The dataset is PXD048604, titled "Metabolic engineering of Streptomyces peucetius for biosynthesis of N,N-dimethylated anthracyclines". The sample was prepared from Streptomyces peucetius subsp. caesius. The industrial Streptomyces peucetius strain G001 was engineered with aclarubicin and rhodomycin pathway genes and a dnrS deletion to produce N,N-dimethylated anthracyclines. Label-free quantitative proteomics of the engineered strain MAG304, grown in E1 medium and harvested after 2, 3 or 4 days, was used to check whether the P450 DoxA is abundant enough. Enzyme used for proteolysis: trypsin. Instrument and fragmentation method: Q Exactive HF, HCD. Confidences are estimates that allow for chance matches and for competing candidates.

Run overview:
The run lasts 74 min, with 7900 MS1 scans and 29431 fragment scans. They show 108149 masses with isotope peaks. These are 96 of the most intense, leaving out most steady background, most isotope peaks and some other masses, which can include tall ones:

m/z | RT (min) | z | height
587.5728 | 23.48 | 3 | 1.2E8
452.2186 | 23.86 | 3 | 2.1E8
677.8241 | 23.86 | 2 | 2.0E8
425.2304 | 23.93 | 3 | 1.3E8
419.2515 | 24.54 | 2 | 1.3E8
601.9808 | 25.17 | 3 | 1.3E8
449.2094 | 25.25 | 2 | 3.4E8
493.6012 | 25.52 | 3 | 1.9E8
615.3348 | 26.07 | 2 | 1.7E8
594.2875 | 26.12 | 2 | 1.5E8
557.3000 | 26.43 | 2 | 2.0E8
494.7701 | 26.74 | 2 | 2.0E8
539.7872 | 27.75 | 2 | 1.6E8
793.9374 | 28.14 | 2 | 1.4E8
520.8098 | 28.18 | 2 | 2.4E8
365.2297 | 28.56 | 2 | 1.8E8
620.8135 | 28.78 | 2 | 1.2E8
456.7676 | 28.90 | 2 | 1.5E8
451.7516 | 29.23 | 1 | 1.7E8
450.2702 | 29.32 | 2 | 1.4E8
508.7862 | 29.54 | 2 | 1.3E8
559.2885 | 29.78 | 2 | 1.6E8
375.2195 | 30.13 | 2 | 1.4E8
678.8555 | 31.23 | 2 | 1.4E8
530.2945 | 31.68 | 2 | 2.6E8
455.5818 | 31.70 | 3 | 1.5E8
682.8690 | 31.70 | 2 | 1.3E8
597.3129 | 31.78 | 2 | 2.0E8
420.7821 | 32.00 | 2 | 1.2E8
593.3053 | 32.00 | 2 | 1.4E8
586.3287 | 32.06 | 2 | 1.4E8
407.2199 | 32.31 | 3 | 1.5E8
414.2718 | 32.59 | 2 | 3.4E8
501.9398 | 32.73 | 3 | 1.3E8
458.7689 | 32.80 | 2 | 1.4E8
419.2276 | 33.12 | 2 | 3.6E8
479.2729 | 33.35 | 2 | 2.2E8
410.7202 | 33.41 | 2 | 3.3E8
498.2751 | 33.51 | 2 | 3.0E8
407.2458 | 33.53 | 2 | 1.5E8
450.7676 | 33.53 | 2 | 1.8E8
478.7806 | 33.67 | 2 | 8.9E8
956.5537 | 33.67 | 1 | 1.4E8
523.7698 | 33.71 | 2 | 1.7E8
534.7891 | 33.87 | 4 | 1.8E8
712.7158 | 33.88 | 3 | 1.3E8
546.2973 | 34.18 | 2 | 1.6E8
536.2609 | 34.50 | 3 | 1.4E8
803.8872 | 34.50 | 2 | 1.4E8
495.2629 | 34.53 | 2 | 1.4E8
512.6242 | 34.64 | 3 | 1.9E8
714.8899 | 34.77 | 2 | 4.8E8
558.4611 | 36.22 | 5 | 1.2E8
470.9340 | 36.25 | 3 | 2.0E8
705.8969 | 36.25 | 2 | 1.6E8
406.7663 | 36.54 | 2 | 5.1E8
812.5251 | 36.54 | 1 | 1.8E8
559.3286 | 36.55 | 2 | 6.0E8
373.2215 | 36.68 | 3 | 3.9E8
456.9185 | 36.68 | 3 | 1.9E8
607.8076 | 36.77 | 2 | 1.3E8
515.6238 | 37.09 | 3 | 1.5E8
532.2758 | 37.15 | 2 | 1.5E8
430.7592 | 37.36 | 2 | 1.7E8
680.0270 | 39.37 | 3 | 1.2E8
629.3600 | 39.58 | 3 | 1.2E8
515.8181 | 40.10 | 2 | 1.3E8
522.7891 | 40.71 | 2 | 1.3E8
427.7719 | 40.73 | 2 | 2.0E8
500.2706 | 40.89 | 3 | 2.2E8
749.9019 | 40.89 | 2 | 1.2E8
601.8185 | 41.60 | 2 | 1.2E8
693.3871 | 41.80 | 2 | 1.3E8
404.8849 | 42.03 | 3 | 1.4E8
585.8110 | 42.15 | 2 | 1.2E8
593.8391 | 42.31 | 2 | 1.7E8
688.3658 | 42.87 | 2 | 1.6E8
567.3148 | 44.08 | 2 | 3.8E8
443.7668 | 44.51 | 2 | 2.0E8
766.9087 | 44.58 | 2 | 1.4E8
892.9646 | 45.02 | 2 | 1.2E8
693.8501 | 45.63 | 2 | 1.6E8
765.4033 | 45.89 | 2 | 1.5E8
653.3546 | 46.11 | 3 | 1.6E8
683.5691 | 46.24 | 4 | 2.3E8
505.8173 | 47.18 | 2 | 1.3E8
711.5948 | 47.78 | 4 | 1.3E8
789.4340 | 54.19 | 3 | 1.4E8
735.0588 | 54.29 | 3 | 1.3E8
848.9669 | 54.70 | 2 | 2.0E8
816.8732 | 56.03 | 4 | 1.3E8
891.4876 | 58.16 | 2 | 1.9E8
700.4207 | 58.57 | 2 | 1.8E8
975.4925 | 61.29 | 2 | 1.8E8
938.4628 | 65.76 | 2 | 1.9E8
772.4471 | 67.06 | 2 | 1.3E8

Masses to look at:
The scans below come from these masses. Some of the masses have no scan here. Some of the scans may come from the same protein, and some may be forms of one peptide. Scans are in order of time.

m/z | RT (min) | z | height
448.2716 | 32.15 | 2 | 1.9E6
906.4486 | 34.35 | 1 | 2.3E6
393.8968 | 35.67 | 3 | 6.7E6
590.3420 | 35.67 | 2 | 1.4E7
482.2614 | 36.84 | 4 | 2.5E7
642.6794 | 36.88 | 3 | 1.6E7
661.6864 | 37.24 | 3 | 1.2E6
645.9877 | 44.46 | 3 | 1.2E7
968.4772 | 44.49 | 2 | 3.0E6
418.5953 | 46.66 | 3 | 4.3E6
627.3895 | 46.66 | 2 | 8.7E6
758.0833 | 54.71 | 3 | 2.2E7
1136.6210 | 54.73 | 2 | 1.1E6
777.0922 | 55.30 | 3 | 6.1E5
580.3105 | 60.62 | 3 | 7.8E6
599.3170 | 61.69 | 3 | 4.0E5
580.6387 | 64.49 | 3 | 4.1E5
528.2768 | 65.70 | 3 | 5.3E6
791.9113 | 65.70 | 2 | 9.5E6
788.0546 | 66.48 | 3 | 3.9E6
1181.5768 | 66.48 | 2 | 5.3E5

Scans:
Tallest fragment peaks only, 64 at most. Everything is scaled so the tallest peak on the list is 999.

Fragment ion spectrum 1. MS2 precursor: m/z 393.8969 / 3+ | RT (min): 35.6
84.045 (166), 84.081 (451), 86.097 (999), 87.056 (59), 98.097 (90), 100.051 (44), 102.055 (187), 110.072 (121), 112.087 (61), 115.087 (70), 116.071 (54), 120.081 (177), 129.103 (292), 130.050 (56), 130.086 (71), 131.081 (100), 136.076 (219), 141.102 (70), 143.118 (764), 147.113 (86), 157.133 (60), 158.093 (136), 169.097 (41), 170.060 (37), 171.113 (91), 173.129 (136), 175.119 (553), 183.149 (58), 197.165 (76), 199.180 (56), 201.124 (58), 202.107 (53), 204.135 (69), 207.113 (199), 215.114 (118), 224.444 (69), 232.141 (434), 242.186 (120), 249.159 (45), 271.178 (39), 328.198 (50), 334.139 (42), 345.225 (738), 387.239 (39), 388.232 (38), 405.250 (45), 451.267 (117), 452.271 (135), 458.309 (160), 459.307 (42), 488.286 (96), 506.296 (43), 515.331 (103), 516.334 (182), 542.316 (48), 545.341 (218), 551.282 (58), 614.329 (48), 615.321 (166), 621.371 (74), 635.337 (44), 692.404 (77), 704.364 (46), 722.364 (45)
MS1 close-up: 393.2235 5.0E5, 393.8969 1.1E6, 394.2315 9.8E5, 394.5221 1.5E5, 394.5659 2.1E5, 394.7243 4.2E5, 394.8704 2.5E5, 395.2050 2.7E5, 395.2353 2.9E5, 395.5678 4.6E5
Fragment assignments: 175.119 [y1+ +R], 232.141 [y2+ +G], 345.225 [y3+ +I], 458.309 [y4+ +L], 545.341 [y5+ +S], 242.186 [b2+ +KL], 405.250 [b3+ +Y], 506.296 [b4+ +T], 635.337 [b5+ +E], 158.093 [y1-NH3+], 215.114 [y2-NH3+], 328.198 [y3-NH3+], 387.239 [b3-H2O+], 488.286 [b4-H2O+], 704.364 [b6-H2O+], 143.118 [int. IG-CO], 171.113 [int. IG], 173.129 [int. SL-CO], 201.124 [int. SL], 84.045 [imm E-H2O], 84.081 [imm K-NH3], 86.097 [imm L/I], 102.055 [imm E], 112.087 [imm R-NH3], 136.076 [imm Y]
Candidate: KLYTESLIGR
Probability correct: 99%

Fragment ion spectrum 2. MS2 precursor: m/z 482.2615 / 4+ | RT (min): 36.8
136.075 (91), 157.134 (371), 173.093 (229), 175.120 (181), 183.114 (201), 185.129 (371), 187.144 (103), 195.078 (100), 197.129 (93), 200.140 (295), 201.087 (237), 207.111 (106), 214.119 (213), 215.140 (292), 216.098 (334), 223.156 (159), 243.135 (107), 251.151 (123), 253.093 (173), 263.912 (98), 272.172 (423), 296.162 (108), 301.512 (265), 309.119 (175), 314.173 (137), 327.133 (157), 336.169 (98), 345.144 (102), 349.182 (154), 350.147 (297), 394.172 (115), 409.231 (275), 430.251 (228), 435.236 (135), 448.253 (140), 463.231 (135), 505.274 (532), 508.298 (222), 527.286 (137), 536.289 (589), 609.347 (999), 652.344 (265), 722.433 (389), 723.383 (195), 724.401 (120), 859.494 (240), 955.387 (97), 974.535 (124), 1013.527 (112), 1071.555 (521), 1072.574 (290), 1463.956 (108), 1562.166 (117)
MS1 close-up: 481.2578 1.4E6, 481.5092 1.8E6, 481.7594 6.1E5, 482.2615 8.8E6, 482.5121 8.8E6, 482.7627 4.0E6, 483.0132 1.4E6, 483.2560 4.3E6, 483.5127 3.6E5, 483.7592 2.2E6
Fragment assignments: 175.120 [y1+ +R], 272.172 [y2+ +P], 409.231 [y3+ +H], 508.298 [y4+ +V], 609.347 [y5+ +T], 722.433 [y6+ +I], 859.494 [y7+ +H], 430.251 [y7++], 974.535 [y8+ +D], 1071.555 [y9+ +P], 536.289 [y9++], 185.129 [b2+ +IA], 314.173 [b3+ +E], 527.286 [y9-H2O++], 296.162 [b3-H2O+], 157.134 [a2+], 173.093 [int. AE-CO], 187.144 [int. IT-CO], 197.129 [int. IT-H2O], 201.087 [int. AE], 214.119 [int. VN], 215.140 [int. IT], 216.098 [int. SQ], 223.156 [int. HI-CO], 251.151 [int. HI], 253.093 [int. DH], 327.133 [int. ESQ-H2O], 345.144 [int. ESQ], 350.147 [int. PDH], 435.236 [int. TVHP], 463.231 [int. IPDH]
Candidate: IAESQVNIPDHITVHPR
Probability correct: 99%

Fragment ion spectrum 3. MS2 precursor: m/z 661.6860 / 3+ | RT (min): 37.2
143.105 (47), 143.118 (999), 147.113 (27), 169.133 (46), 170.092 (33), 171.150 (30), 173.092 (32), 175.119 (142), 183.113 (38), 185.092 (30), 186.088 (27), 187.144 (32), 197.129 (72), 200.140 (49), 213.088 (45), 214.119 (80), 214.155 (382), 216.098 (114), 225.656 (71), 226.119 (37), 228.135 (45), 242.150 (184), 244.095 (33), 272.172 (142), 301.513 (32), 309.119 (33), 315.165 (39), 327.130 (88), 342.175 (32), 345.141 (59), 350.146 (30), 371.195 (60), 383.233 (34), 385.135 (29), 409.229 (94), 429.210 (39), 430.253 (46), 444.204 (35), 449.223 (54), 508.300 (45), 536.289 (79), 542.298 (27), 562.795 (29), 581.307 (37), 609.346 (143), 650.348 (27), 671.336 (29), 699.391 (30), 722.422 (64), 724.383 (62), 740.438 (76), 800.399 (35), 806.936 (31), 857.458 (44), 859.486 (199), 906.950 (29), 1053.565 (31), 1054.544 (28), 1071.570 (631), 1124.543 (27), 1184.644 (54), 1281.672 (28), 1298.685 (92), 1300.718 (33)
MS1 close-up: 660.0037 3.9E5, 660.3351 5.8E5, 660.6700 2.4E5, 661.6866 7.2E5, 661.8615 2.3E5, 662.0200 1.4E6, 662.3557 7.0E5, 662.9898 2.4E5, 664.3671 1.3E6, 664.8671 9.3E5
Against scan 2, this peptide measures about 57.02 Da heavier. Shared peaks include scan 2's y3+, y4+, y5+, y6+, y7+, y7++, y9+ and y9++. Moved by the same mass: that scan's b2+ to 242.150, b3+ to 371.195.
Fragment assignments: 175.119 [y1+ +R], 272.172 [y2+ +P], 409.229 [y3+ +H], 508.300 [y4+ +V], 609.346 [y5+ +T], 722.422 [y6+ +I], 859.486 [y7+ +H], 430.253 [y7++], 1071.570 [y9+ +PD], 536.289 [y9++], 1184.644 [y10+ +I], 1298.685 [y11+ +N], 699.391 [y12++ +V], 806.936 [y14++ +SQ], 581.307 [y15+++ +E], 242.150 [b2+ +(cam)-IA], 371.195 [b3+ +E], 1124.543 [b10+], 1053.565 [y9-H2O+], 1054.544 [y9-NH3+], 1281.672 [y11-NH3+], 143.118 [a1+], 214.155 [a2+], 185.092 [int. PD-CO], 200.140 [int. QV-CO], 213.088 [int. PD], 214.119 [int. VN], 216.098 [int. SQ], 228.135 [int. QV], 315.165 [int. SQV], 327.130 [int. ESQ-H2O], 342.175 [int. QVN], 345.141 [int. ESQ], 350.146 [int. PDH], 429.210 [int. SQVN]
Candidate: (cam)-IAESQVNIPDHITVHPR
Probability correct: 70%

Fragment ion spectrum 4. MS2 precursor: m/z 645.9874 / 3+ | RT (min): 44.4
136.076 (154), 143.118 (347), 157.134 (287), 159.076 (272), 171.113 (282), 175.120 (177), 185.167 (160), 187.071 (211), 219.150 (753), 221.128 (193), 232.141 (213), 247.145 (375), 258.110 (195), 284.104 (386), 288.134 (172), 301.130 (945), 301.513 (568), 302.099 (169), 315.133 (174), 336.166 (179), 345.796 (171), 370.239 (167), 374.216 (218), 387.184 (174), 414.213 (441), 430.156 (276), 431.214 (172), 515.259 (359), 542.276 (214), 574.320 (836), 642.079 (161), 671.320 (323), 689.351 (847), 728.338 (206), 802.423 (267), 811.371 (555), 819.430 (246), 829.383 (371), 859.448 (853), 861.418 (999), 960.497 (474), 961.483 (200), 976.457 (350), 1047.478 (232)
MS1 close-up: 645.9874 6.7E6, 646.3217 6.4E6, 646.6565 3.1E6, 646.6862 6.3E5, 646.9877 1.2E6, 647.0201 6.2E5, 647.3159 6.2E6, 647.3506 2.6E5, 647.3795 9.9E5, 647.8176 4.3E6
Fragment assignments: 574.320 [y5+], 689.351 [y6+ +D], 802.423 [y7+ +L], 859.448 [y8+ +G], 960.497 [y9+ +T], 301.130 [b2+ +YH], 414.213 [b3+ +L], 542.276 [b5+ +GA], 671.320 [b6+ +E], 336.166 [b6++], 728.338 [b7+ +G], 829.383 [b8+ +T], 976.457 [b9+ +F], 811.371 [b8-H2O+], 143.118 [int. LG-CO], 159.076 [int. GT], 171.113 [int. LG], 187.071 [int. EG], 258.110 [int. EQ], 302.099 [int. DGE], 315.133 [int. GEQ], 430.156 [int. DGEQ], 136.076 [imm Y]
Candidate: YHLGAEGTFTGLDGEQIK
Probability correct: 99%

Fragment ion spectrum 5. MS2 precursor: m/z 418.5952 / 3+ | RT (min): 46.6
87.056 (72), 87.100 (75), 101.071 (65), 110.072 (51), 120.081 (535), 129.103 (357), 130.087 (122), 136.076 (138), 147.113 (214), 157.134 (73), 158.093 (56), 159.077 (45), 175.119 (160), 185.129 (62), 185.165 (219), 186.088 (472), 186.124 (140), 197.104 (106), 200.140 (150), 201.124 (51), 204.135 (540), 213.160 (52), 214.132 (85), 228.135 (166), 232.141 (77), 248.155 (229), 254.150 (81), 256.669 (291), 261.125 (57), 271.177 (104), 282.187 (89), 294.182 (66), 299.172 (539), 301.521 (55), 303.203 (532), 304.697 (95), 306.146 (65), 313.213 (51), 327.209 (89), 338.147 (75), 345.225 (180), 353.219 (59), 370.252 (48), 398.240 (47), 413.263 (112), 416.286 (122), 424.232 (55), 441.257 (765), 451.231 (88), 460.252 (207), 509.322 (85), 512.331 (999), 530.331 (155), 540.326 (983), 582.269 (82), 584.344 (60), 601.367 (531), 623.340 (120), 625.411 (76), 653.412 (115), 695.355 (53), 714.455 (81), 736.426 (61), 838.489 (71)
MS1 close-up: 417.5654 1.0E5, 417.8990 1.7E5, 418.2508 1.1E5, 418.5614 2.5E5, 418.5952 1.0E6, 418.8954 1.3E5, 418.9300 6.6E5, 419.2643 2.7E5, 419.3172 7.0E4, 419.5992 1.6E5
Fragment assignments: 147.113 [y1+ +K], 204.135 [y2+ +G], 303.203 [y3+ +V], 416.286 [y4+ +I], 530.331 [y5+ +N], 601.367 [y6+ +A], 714.455 [y7+ +L], 214.132 [b2+ +GR], 441.257 [b4+ +LN], 540.326 [b5+ +V], 653.412 [b6+ +L], 838.489 [b8+ +AN], 129.103 [y1-H2O+], 130.087 [y1-NH3+], 186.124 [y2-H2O+], 584.344 [y6-NH3+], 197.104 [b2-NH3+], 424.232 [b4-NH3+], 413.263 [a4+], 512.331 [a5+], 625.411 [a6+], 299.172 [int. LAN], 398.240 [int. NVLA], 87.056 [imm N]
Candidate: GRLNVLANIVGK
Probability correct: 99%

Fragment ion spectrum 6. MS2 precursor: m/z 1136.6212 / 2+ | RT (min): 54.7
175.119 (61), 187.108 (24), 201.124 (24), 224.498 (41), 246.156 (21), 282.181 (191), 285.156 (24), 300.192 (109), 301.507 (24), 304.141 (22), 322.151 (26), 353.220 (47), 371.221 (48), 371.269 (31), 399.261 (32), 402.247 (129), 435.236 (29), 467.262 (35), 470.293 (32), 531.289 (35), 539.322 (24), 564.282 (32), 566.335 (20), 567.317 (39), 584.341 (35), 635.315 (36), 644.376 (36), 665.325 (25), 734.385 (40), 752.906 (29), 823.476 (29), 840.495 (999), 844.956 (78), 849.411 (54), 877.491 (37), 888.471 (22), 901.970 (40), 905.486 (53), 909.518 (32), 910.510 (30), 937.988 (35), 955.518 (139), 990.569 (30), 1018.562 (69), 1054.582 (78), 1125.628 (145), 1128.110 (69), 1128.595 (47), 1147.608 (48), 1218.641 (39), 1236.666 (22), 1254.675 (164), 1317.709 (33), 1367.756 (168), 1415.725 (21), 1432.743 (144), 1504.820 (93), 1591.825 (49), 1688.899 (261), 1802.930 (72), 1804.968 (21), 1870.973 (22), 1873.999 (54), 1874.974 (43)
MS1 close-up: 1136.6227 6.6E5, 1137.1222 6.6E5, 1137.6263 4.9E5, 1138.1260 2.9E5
Fragment assignments: 175.119 [y1+ +R], 246.156 [y2+ +A], 402.247 [y4+ +GV], 531.289 [y5+ +E], 644.376 [y6+ +L], 840.495 [y8+ +PV], 955.518 [y9+ +D], 1054.582 [y10+ +V], 1125.628 [y11+ +A], 1254.675 [y12+ +E], 1367.756 [y13+ +L], 1504.820 [y14+ +H], 752.906 [y14++], 1591.825 [y15+ +S], 1688.899 [y16+ +P], 844.956 [y16++], 1802.930 [y17+ +N], 901.970 [y17++], 1873.999 [y18+ +A], 187.108 [b2+ +VS], 300.192 [b3+ +L], 399.261 [b4+ +V], 470.293 [b5+ +A], 584.341 [b6+ +N], 905.486 [b9+ +PSH], 1018.562 [b10+ +L], 1147.608 [b11+ +E], 1218.641 [b12+ +A], 1317.709 [b13+ +V], 1432.743 [b14+ +D], 1870.973 [b18+], 823.476 [y8-NH3+], 1236.666 [y12-H2O+], 282.181 [b3-H2O+], 566.335 [b6-H2O+], 567.317 [b6-NH3+], 888.471 [b9-NH3+], 1415.725 [b14-NH3+], 877.491 [a9+], 990.569 [a10+], 1128.110 [prec-NH3++], 201.124 [int. SL], 285.156 [int. VAN], 304.141 [int. PSH-H2O], 322.151 [int. PSH], 435.236 [int. PSHL], 564.282 [int. PSHLE], 635.315 [int. PSHLEA]
Candidate: VSLVANPSHLEAVDPVLEGVAR
Probability correct: 99%

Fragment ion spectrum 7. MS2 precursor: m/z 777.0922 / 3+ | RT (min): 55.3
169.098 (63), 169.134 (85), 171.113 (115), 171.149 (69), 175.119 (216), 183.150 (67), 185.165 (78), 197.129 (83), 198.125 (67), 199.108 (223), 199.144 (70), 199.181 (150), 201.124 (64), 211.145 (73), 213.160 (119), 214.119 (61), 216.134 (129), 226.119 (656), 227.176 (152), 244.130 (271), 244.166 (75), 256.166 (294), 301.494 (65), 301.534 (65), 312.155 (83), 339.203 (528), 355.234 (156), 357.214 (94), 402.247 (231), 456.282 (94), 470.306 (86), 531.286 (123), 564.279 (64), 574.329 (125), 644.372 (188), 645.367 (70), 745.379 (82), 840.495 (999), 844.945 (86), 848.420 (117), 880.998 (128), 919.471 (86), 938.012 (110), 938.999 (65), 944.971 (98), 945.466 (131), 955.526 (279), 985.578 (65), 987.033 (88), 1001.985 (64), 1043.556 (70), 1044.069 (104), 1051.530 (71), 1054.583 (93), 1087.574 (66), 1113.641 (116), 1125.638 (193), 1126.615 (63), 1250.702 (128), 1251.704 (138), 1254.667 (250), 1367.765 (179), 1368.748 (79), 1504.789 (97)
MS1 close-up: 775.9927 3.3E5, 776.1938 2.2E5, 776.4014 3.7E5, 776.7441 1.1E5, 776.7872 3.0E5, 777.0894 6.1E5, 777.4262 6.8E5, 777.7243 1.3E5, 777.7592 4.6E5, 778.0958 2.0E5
Compared with scan 6, the neutral mass is about 57.03 Da heavier. Shared peaks include that scan's y8+, y9+, y10+, y11+, y12+, y13+, y14+ and y16++. Moved by the same mass: scan 6's b2+ to 244.130, b3+ to 357.214, b4+ to 456.282.
Fragment assignments: 175.119 [y1+ +R], 402.247 [y4+ +GVA], 531.286 [y5+ +E], 644.372 [y6+ +L], 840.495 [y8+ +PV], 955.526 [y9+ +D], 1054.583 [y10+ +V], 1125.638 [y11+ +A], 1254.667 [y12+ +E], 1367.765 [y13+ +L], 1504.789 [y14+ +H], 844.945 [y16++ +PS], 987.033 [y19++ +VAN], 1043.556 [y20++ +L], 244.130 [b2+ +(cam)-VS], 357.214 [b3+ +L], 456.282 [b4+ +V], 745.379 [b14++], 226.119 [b2-H2O+], 339.203 [b3-H2O+], 945.466 [b9-NH3+], 216.134 [a2+], 169.134 [int. PV-CO], 171.113 [int. VA], 185.165 [int. LV-CO], 197.129 [int. PV], 201.124 [int. SL], 213.160 [int. LV], 312.155 [int. VDP], 564.279 [int. PSHLE]
Candidate: (cam)-VSLVANPSHLEAVDPVLEGVAR
Probability correct: 75%

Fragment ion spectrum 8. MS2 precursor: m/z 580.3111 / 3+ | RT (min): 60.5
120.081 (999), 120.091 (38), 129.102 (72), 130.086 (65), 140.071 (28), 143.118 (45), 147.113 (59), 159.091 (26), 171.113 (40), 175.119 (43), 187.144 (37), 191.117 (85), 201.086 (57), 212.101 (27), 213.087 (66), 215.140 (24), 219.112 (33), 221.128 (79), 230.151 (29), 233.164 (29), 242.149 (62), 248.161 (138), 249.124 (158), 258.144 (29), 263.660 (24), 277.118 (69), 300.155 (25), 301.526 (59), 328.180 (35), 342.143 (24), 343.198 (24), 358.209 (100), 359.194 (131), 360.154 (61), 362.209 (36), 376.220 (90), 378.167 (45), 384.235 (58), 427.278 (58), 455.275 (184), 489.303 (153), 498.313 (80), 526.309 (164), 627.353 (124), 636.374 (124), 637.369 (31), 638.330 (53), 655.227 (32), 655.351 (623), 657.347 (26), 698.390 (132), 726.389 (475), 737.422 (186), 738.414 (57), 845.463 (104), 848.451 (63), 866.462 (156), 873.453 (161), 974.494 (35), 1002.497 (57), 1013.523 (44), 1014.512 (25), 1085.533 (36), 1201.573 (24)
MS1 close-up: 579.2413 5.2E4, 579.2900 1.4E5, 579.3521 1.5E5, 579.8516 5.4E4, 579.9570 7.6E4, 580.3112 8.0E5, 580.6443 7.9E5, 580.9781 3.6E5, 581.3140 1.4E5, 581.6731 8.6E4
Fragment assignments: 147.113 [y1+ +K], 248.161 [y2+ +T], 376.220 [y3+ +Q], 489.303 [y4+ +L], 636.374 [y5+ +F], 737.422 [y6+ +T], 866.462 [y7+ +E], 1013.523 [y8+ +F], 384.235 [b3+ +RLN], 455.275 [b4+ +A], 526.309 [b5+ +A], 263.660 [b5++], 655.351 [b6+ +E], 328.180 [b6++], 726.389 [b7+ +A], 873.453 [b8+ +F], 1002.497 [b9+ +E], 129.102 [y1-H2O+], 130.086 [y1-NH3+], 230.151 [y2-H2O+], 358.209 [y3-H2O+], 359.194 [y3-NH3+], 848.451 [y7-H2O+], 638.330 [b6-NH3+], 1085.533 [b10-H2O+], 427.278 [a4+], 498.313 [a5+], 627.353 [a6+], 698.390 [a7+], 845.463 [a8+], 191.117 [int. AF-CO], 201.086 [int. AE], 219.112 [int. AF], 221.128 [int. TF-CO], 242.149 [int. LQ], 249.124 [int. TF], 277.118 [int. FE], 343.198 [int. LQT], 360.154 [int. FET-H2O], 362.209 [int. TFL], 378.167 [int. FET], 120.081 [imm F]
Candidate: RLNAAEAFETFLQTK
Probability correct: 99%

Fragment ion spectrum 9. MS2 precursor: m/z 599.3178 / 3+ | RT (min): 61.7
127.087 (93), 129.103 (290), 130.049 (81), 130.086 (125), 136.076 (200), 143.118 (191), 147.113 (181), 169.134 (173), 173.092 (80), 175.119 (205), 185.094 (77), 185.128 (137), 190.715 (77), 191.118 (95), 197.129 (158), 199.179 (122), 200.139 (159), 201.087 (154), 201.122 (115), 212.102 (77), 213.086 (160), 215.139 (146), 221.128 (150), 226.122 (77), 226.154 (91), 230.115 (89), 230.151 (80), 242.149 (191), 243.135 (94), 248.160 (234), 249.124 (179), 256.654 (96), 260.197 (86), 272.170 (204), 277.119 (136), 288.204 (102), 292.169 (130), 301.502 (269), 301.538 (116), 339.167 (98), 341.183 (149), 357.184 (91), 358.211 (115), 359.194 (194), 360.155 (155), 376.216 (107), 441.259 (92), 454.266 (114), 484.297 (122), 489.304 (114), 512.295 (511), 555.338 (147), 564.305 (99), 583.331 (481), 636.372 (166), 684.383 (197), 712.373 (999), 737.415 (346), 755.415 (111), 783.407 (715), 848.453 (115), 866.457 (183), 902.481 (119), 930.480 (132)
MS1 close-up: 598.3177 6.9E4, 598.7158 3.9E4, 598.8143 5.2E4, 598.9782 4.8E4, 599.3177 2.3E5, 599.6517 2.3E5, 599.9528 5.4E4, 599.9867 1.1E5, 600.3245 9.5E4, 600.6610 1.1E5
Relative to scan 8, this peptide measures about 57.02 Da heavier. Shared peaks include that scan's y1+, y2+, y3+, y4+, y5+, y6+ and y7+. Moved by the same mass, divided by the ion's charge: scan 8's b3+ to 441.259, b4+ to 512.295, b5+ to 583.331, b5++ to 292.169, b6+ to 712.373.
Fragment assignments: 147.113 [y1+ +K], 248.160 [y2+ +T], 376.216 [y3+ +Q], 489.304 [y4+ +L], 636.372 [y5+ +F], 737.415 [y6+ +T], 866.457 [y7+ +E], 441.259 [b3+ +(cam)-RLN], 221.128 [b3++], 512.295 [b4+ +A], 256.654 [b4++], 583.331 [b5+ +A], 292.169 [b5++], 712.373 [b6+ +E], 783.407 [b7+ +A], 930.480 [b8+ +F], 129.103 [y1-H2O+], 130.086 [y1-NH3+], 230.151 [y2-H2O+], 358.211 [y3-H2O+], 359.194 [y3-NH3+], 848.453 [y7-H2O+], 484.297 [a4+], 555.338 [a5+], 684.383 [a6+], 755.415 [a7+], 902.481 [a8+], 173.092 [int. AE-CO], 201.087 [int. AE], 212.102 [int. QT-H2O], 230.115 [int. QT], 242.149 [int. LQ], 249.124 [int. TF], 277.119 [int. FE]
Candidate: (cam)-RLNAAEAFETFLQTK
Probability correct: 70%

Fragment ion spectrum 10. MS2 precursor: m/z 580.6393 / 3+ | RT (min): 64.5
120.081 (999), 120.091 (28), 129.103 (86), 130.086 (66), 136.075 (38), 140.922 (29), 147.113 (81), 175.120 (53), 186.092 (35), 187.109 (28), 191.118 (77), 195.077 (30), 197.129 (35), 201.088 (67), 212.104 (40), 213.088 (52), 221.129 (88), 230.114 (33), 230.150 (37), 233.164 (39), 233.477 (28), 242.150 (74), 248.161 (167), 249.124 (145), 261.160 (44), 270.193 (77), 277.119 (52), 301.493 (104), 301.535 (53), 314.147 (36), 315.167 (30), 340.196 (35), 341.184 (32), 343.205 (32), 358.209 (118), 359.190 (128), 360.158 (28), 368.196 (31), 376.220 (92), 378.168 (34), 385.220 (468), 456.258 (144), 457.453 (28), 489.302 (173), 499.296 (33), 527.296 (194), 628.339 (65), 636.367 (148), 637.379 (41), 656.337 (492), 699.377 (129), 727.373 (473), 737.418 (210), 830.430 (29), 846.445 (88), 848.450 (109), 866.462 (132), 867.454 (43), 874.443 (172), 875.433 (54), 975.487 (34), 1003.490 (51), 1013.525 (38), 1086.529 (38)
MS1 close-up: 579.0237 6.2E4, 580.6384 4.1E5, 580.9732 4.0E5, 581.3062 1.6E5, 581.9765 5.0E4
Compared with scan 8, this peptide measures about 0.98 Da heavier. Shared peaks include scan 8's y1+, y2+, y3+, y4+, y5+, y6+, y7+ and y8+. Moved by the same mass: that scan's b3+ to 385.220, b4+ to 456.258, b5+ to 527.296, b6+ to 656.337, b7+ to 727.373.
Fragment assignments: 147.113 [y1+ +K], 248.161 [y2+ +T], 376.220 [y3+ +Q], 489.302 [y4+ +L], 636.367 [y5+ +F], 737.418 [y6+ +T], 866.462 [y7+ +E], 1013.525 [y8+ +F], 270.193 [b2+ +RL], 385.220 [b3+ +N(deam)], 456.258 [b4+ +A], 527.296 [b5+ +A], 656.337 [b6+ +E], 727.373 [b7+ +A], 874.443 [b8+ +F], 1003.490 [b9+ +E], 129.103 [y1-H2O+], 130.086 [y1-NH3+], 230.150 [y2-H2O+], 358.209 [y3-H2O+], 359.190 [y3-NH3+], 848.450 [y7-H2O+], 368.196 [b3-NH3+], 1086.529 [b10-H2O+], 499.296 [a5+], 628.339 [a6+], 699.377 [a7+], 846.445 [a8+], 975.487 [a9+], 201.088 [int. AE], 212.104 [int. QT-H2O], 221.129 [int. TF-CO], 230.114 [int. QT], 233.164 [int. FL-CO], 242.150 [int. LQ], 249.124 [int. TF], 261.160 [int. FL], 277.119 [int. FE], 360.158 [int. FET-H2O], 378.168 [int. FET], 120.081 [imm F]
Candidate: RLN(deam)AAEAFETFLQTK
Probability correct: 99%

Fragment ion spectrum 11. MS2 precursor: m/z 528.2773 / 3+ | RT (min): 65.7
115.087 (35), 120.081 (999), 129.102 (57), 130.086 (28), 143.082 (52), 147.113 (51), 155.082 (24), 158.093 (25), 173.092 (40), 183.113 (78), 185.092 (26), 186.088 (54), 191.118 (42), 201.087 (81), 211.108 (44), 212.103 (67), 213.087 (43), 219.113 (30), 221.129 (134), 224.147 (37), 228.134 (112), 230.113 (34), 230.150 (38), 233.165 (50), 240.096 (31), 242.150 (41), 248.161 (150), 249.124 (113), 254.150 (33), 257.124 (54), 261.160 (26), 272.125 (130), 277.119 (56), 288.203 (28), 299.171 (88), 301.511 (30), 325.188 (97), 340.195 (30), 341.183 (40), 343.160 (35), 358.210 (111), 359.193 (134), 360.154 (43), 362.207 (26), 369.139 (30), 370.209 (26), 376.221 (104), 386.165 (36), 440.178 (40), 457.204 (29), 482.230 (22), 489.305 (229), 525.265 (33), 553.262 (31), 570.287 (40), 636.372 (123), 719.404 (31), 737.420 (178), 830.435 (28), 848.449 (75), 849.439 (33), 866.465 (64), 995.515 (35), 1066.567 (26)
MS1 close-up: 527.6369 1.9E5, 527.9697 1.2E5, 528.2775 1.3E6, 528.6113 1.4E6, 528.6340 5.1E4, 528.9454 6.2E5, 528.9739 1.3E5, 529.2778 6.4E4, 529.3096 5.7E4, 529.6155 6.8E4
Compared with scan 8, this peptide measures about 156.10 Da lighter. Shared peaks include scan 8's y1+, y2+, y3+, y4+, y5+, y6+ and y7+. Shifted by that mass: that scan's b3+ to 228.134 (b2+ here), b4+ to 299.171 (b3+ here), b5+ to 370.209 (b4+ here), b7+ to 570.287 (b6+ here).
Fragment assignments: 147.113 [y1+ +K], 248.161 [y2+ +T], 376.221 [y3+ +Q], 489.305 [y4+ +L], 636.372 [y5+ +F], 737.420 [y6+ +T], 866.465 [y7+ +E], 228.134 [b2+ +LN], 299.171 [b3+ +A], 370.209 [b4+ +A], 570.287 [b6+ +EA], 129.102 [y1-H2O+], 130.086 [y1-NH3+], 230.150 [y2-H2O+], 358.210 [y3-H2O+], 359.193 [y3-NH3+], 719.404 [y6-H2O+], 848.449 [y7-H2O+], 849.439 [y7-NH3+], 995.515 [y8-H2O+], 1066.567 [y9-H2O+], 211.108 [b2-NH3+], 482.230 [b5-NH3+], 553.262 [b6-NH3+], 115.087 [int. AA-CO], 143.082 [int. AA], 158.093 [int. NA-CO], 173.092 [int. AE-CO], 186.088 [int. NA], 191.118 [int. AF-CO], 201.087 [int. AE], 212.103 [int. QT-H2O], 219.113 [int. AF], 221.129 [int. TF-CO], 230.113 [int. QT], 233.165 [int. FL-CO], 242.150 [int. LQ], 249.124 [int. TF], 257.124 [int. NAA], 261.160 [int. FL], 272.125 [int. AAE], 277.119 [int. FE], 343.160 [int. AAEA], 362.207 [int. TFL], 386.165 [int. NAAE], 120.081 [imm F]
Candidate: LNAAEAFETFLQTK
Probability correct: 99%

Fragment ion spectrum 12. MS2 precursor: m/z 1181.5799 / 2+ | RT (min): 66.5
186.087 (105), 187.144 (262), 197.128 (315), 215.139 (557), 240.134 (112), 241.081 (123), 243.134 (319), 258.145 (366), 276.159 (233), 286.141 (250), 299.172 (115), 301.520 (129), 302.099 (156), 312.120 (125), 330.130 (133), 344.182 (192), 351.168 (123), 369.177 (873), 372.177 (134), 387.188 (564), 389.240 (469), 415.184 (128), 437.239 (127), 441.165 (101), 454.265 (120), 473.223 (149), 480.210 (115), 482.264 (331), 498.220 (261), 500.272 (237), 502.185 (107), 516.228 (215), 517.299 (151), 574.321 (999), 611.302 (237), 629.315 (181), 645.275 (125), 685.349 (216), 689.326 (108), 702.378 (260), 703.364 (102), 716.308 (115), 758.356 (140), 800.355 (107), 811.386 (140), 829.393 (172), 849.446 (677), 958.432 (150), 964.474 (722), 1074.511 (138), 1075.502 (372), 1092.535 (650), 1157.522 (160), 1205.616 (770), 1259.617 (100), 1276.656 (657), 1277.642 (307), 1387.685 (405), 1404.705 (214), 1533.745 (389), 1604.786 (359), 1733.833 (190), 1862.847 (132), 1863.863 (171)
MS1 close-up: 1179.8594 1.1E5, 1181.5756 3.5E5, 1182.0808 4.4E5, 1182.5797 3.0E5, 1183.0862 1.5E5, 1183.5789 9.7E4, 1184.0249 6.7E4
Fragment assignments: 276.159 [y2+ +EK], 389.240 [y3+ +L], 517.299 [y4+ +Q], 574.321 [y5+ +G], 702.378 [y6+ +Q], 849.446 [y7+ +F], 964.474 [y8+ +D], 1092.535 [y9+ +Q], 1205.616 [y10+ +L], 1276.656 [y11+ +A], 1404.705 [y12+ +Q], 1533.745 [y13+ +E], 1604.786 [y14+ +A], 1733.833 [y15+ +E], 286.141 [b3+ +GDI], 387.188 [b4+ +T], 500.272 [b5+ +L], 629.315 [b6+ +E], 758.356 [b7+ +E], 829.393 [b8+ +A], 958.432 [b9+ +E], 1157.522 [b11+ +QA], 685.349 [y6-NH3+], 1075.502 [y9-NH3+], 1259.617 [y11-NH3+], 1387.685 [y12-NH3+], 369.177 [b4-H2O+], 482.264 [b5-H2O+], 611.302 [b6-H2O+], 811.386 [b8-H2O+], 258.145 [a3+], 186.087 [int. QG], 187.144 [int. IT-CO], 197.128 [int. IT-H2O], 215.139 [int. IT], 243.134 [int. LE], 299.172 [int. GQL], 312.120 [int. EEA-H2O], 330.130 [int. EEA], 344.182 [int. TLE], 372.177 [int. LEE], 473.223 [int. TLEE]
Candidate: GDITLEEAEQALQDFQGQLEK
Probability correct: 99%

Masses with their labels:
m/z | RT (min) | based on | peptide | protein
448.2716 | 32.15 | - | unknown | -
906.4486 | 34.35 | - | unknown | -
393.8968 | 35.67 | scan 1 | KLYTESLIGR | Multifunctional oxoglutarate decarboxylase/oxoglutarate dehydrogenase thiamine pyrophosphate-binding subunit/dihydrolipoyllysine-residue succinyltransferase subunit (A0ABY6IBF5)
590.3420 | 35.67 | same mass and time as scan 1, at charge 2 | KLYTESLIGR | Multifunctional oxoglutarate decarboxylase/oxoglutarate dehydrogenase thiamine pyrophosphate-binding subunit/dihydrolipoyllysine-residue succinyltransferase subunit (A0ABY6IBF5)
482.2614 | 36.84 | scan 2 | IAESQVNIPDHITVHPR | Multifunctional oxoglutarate decarboxylase/oxoglutarate dehydrogenase thiamine pyrophosphate-binding subunit/dihydrolipoyllysine-residue succinyltransferase subunit (A0ABY6IBF5)
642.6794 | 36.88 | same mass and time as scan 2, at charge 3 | IAESQVNIPDHITVHPR | Multifunctional oxoglutarate decarboxylase/oxoglutarate dehydrogenase thiamine pyrophosphate-binding subunit/dihydrolipoyllysine-residue succinyltransferase subunit (A0ABY6IBF5)
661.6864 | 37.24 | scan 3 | (cam)-IAESQVNIPDHITVHPR (uncertain) | Multifunctional oxoglutarate decarboxylase/oxoglutarate dehydrogenase thiamine pyrophosphate-binding subunit/dihydrolipoyllysine-residue succinyltransferase subunit (A0ABY6IBF5), if the peptide is right
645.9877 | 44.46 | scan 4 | YHLGAEGTFTGLDGEQIK | Multifunctional oxoglutarate decarboxylase/oxoglutarate dehydrogenase thiamine pyrophosphate-binding subunit/dihydrolipoyllysine-residue succinyltransferase subunit (A0ABY6IBF5)
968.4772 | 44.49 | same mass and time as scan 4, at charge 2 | YHLGAEGTFTGLDGEQIK | Multifunctional oxoglutarate decarboxylase/oxoglutarate dehydrogenase thiamine pyrophosphate-binding subunit/dihydrolipoyllysine-residue succinyltransferase subunit (A0ABY6IBF5)
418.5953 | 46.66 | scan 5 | GRLNVLANIVGK | Multifunctional oxoglutarate decarboxylase/oxoglutarate dehydrogenase thiamine pyrophosphate-binding subunit/dihydrolipoyllysine-residue succinyltransferase subunit (A0ABY6IBF5)
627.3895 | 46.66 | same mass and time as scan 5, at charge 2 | GRLNVLANIVGK | Multifunctional oxoglutarate decarboxylase/oxoglutarate dehydrogenase thiamine pyrophosphate-binding subunit/dihydrolipoyllysine-residue succinyltransferase subunit (A0ABY6IBF5)
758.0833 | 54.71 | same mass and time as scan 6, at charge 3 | VSLVANPSHLEAVDPVLEGVAR | Multifunctional oxoglutarate decarboxylase/oxoglutarate dehydrogenase thiamine pyrophosphate-binding subunit/dihydrolipoyllysine-residue succinyltransferase subunit (A0ABY6IBF5)
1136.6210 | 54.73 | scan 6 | VSLVANPSHLEAVDPVLEGVAR | Multifunctional oxoglutarate decarboxylase/oxoglutarate dehydrogenase thiamine pyrophosphate-binding subunit/dihydrolipoyllysine-residue succinyltransferase subunit (A0ABY6IBF5)
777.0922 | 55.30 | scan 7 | (cam)-VSLVANPSHLEAVDPVLEGVAR (uncertain) | Multifunctional oxoglutarate decarboxylase/oxoglutarate dehydrogenase thiamine pyrophosphate-binding subunit/dihydrolipoyllysine-residue succinyltransferase subunit (A0ABY6IBF5), if the peptide is right
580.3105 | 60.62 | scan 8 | RLNAAEAFETFLQTK | Multifunctional oxoglutarate decarboxylase/oxoglutarate dehydrogenase thiamine pyrophosphate-binding subunit/dihydrolipoyllysine-residue succinyltransferase subunit (A0ABY6IBF5)
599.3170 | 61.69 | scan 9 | (cam)-RLNAAEAFETFLQTK (uncertain) | Multifunctional oxoglutarate decarboxylase/oxoglutarate dehydrogenase thiamine pyrophosphate-binding subunit/dihydrolipoyllysine-residue succinyltransferase subunit (A0ABY6IBF5), if the peptide is right
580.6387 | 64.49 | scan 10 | RLN(deam)AAEAFETFLQTK | Multifunctional oxoglutarate decarboxylase/oxoglutarate dehydrogenase thiamine pyrophosphate-binding subunit/dihydrolipoyllysine-residue succinyltransferase subunit (A0ABY6IBF5)
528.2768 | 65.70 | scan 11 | LNAAEAFETFLQTK | Multifunctional oxoglutarate decarboxylase/oxoglutarate dehydrogenase thiamine pyrophosphate-binding subunit/dihydrolipoyllysine-residue succinyltransferase subunit (A0ABY6IBF5)
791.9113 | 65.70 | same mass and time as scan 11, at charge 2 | LNAAEAFETFLQTK | Multifunctional oxoglutarate decarboxylase/oxoglutarate dehydrogenase thiamine pyrophosphate-binding subunit/dihydrolipoyllysine-residue succinyltransferase subunit (A0ABY6IBF5)
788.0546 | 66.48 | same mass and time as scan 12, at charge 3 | GDITLEEAEQALQDFQGQLEK | Multifunctional oxoglutarate decarboxylase/oxoglutarate dehydrogenase thiamine pyrophosphate-binding subunit/dihydrolipoyllysine-residue succinyltransferase subunit (A0ABY6IBF5)
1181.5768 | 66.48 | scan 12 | GDITLEEAEQALQDFQGQLEK | Multifunctional oxoglutarate decarboxylase/oxoglutarate dehydrogenase thiamine pyrophosphate-binding subunit/dihydrolipoyllysine-residue succinyltransferase subunit (A0ABY6IBF5)

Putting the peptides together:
- Scans 1, 2, 4, 5, 6, 8, 10, 11 and 12: 8 peptides of Multifunctional oxoglutarate decarboxylase/oxoglutarate dehydrogenase thiamine pyrophosphate-binding subunit/dihydrolipoyllysine-residue succinyltransferase subunit (OGH68_24680, A0ABY6IBF5). These scans cover residues 528-542, 584-595, 621-660, 810-840 and 880-896 of its 1261 residues. Scans 3, 7 and 9 may belong here too.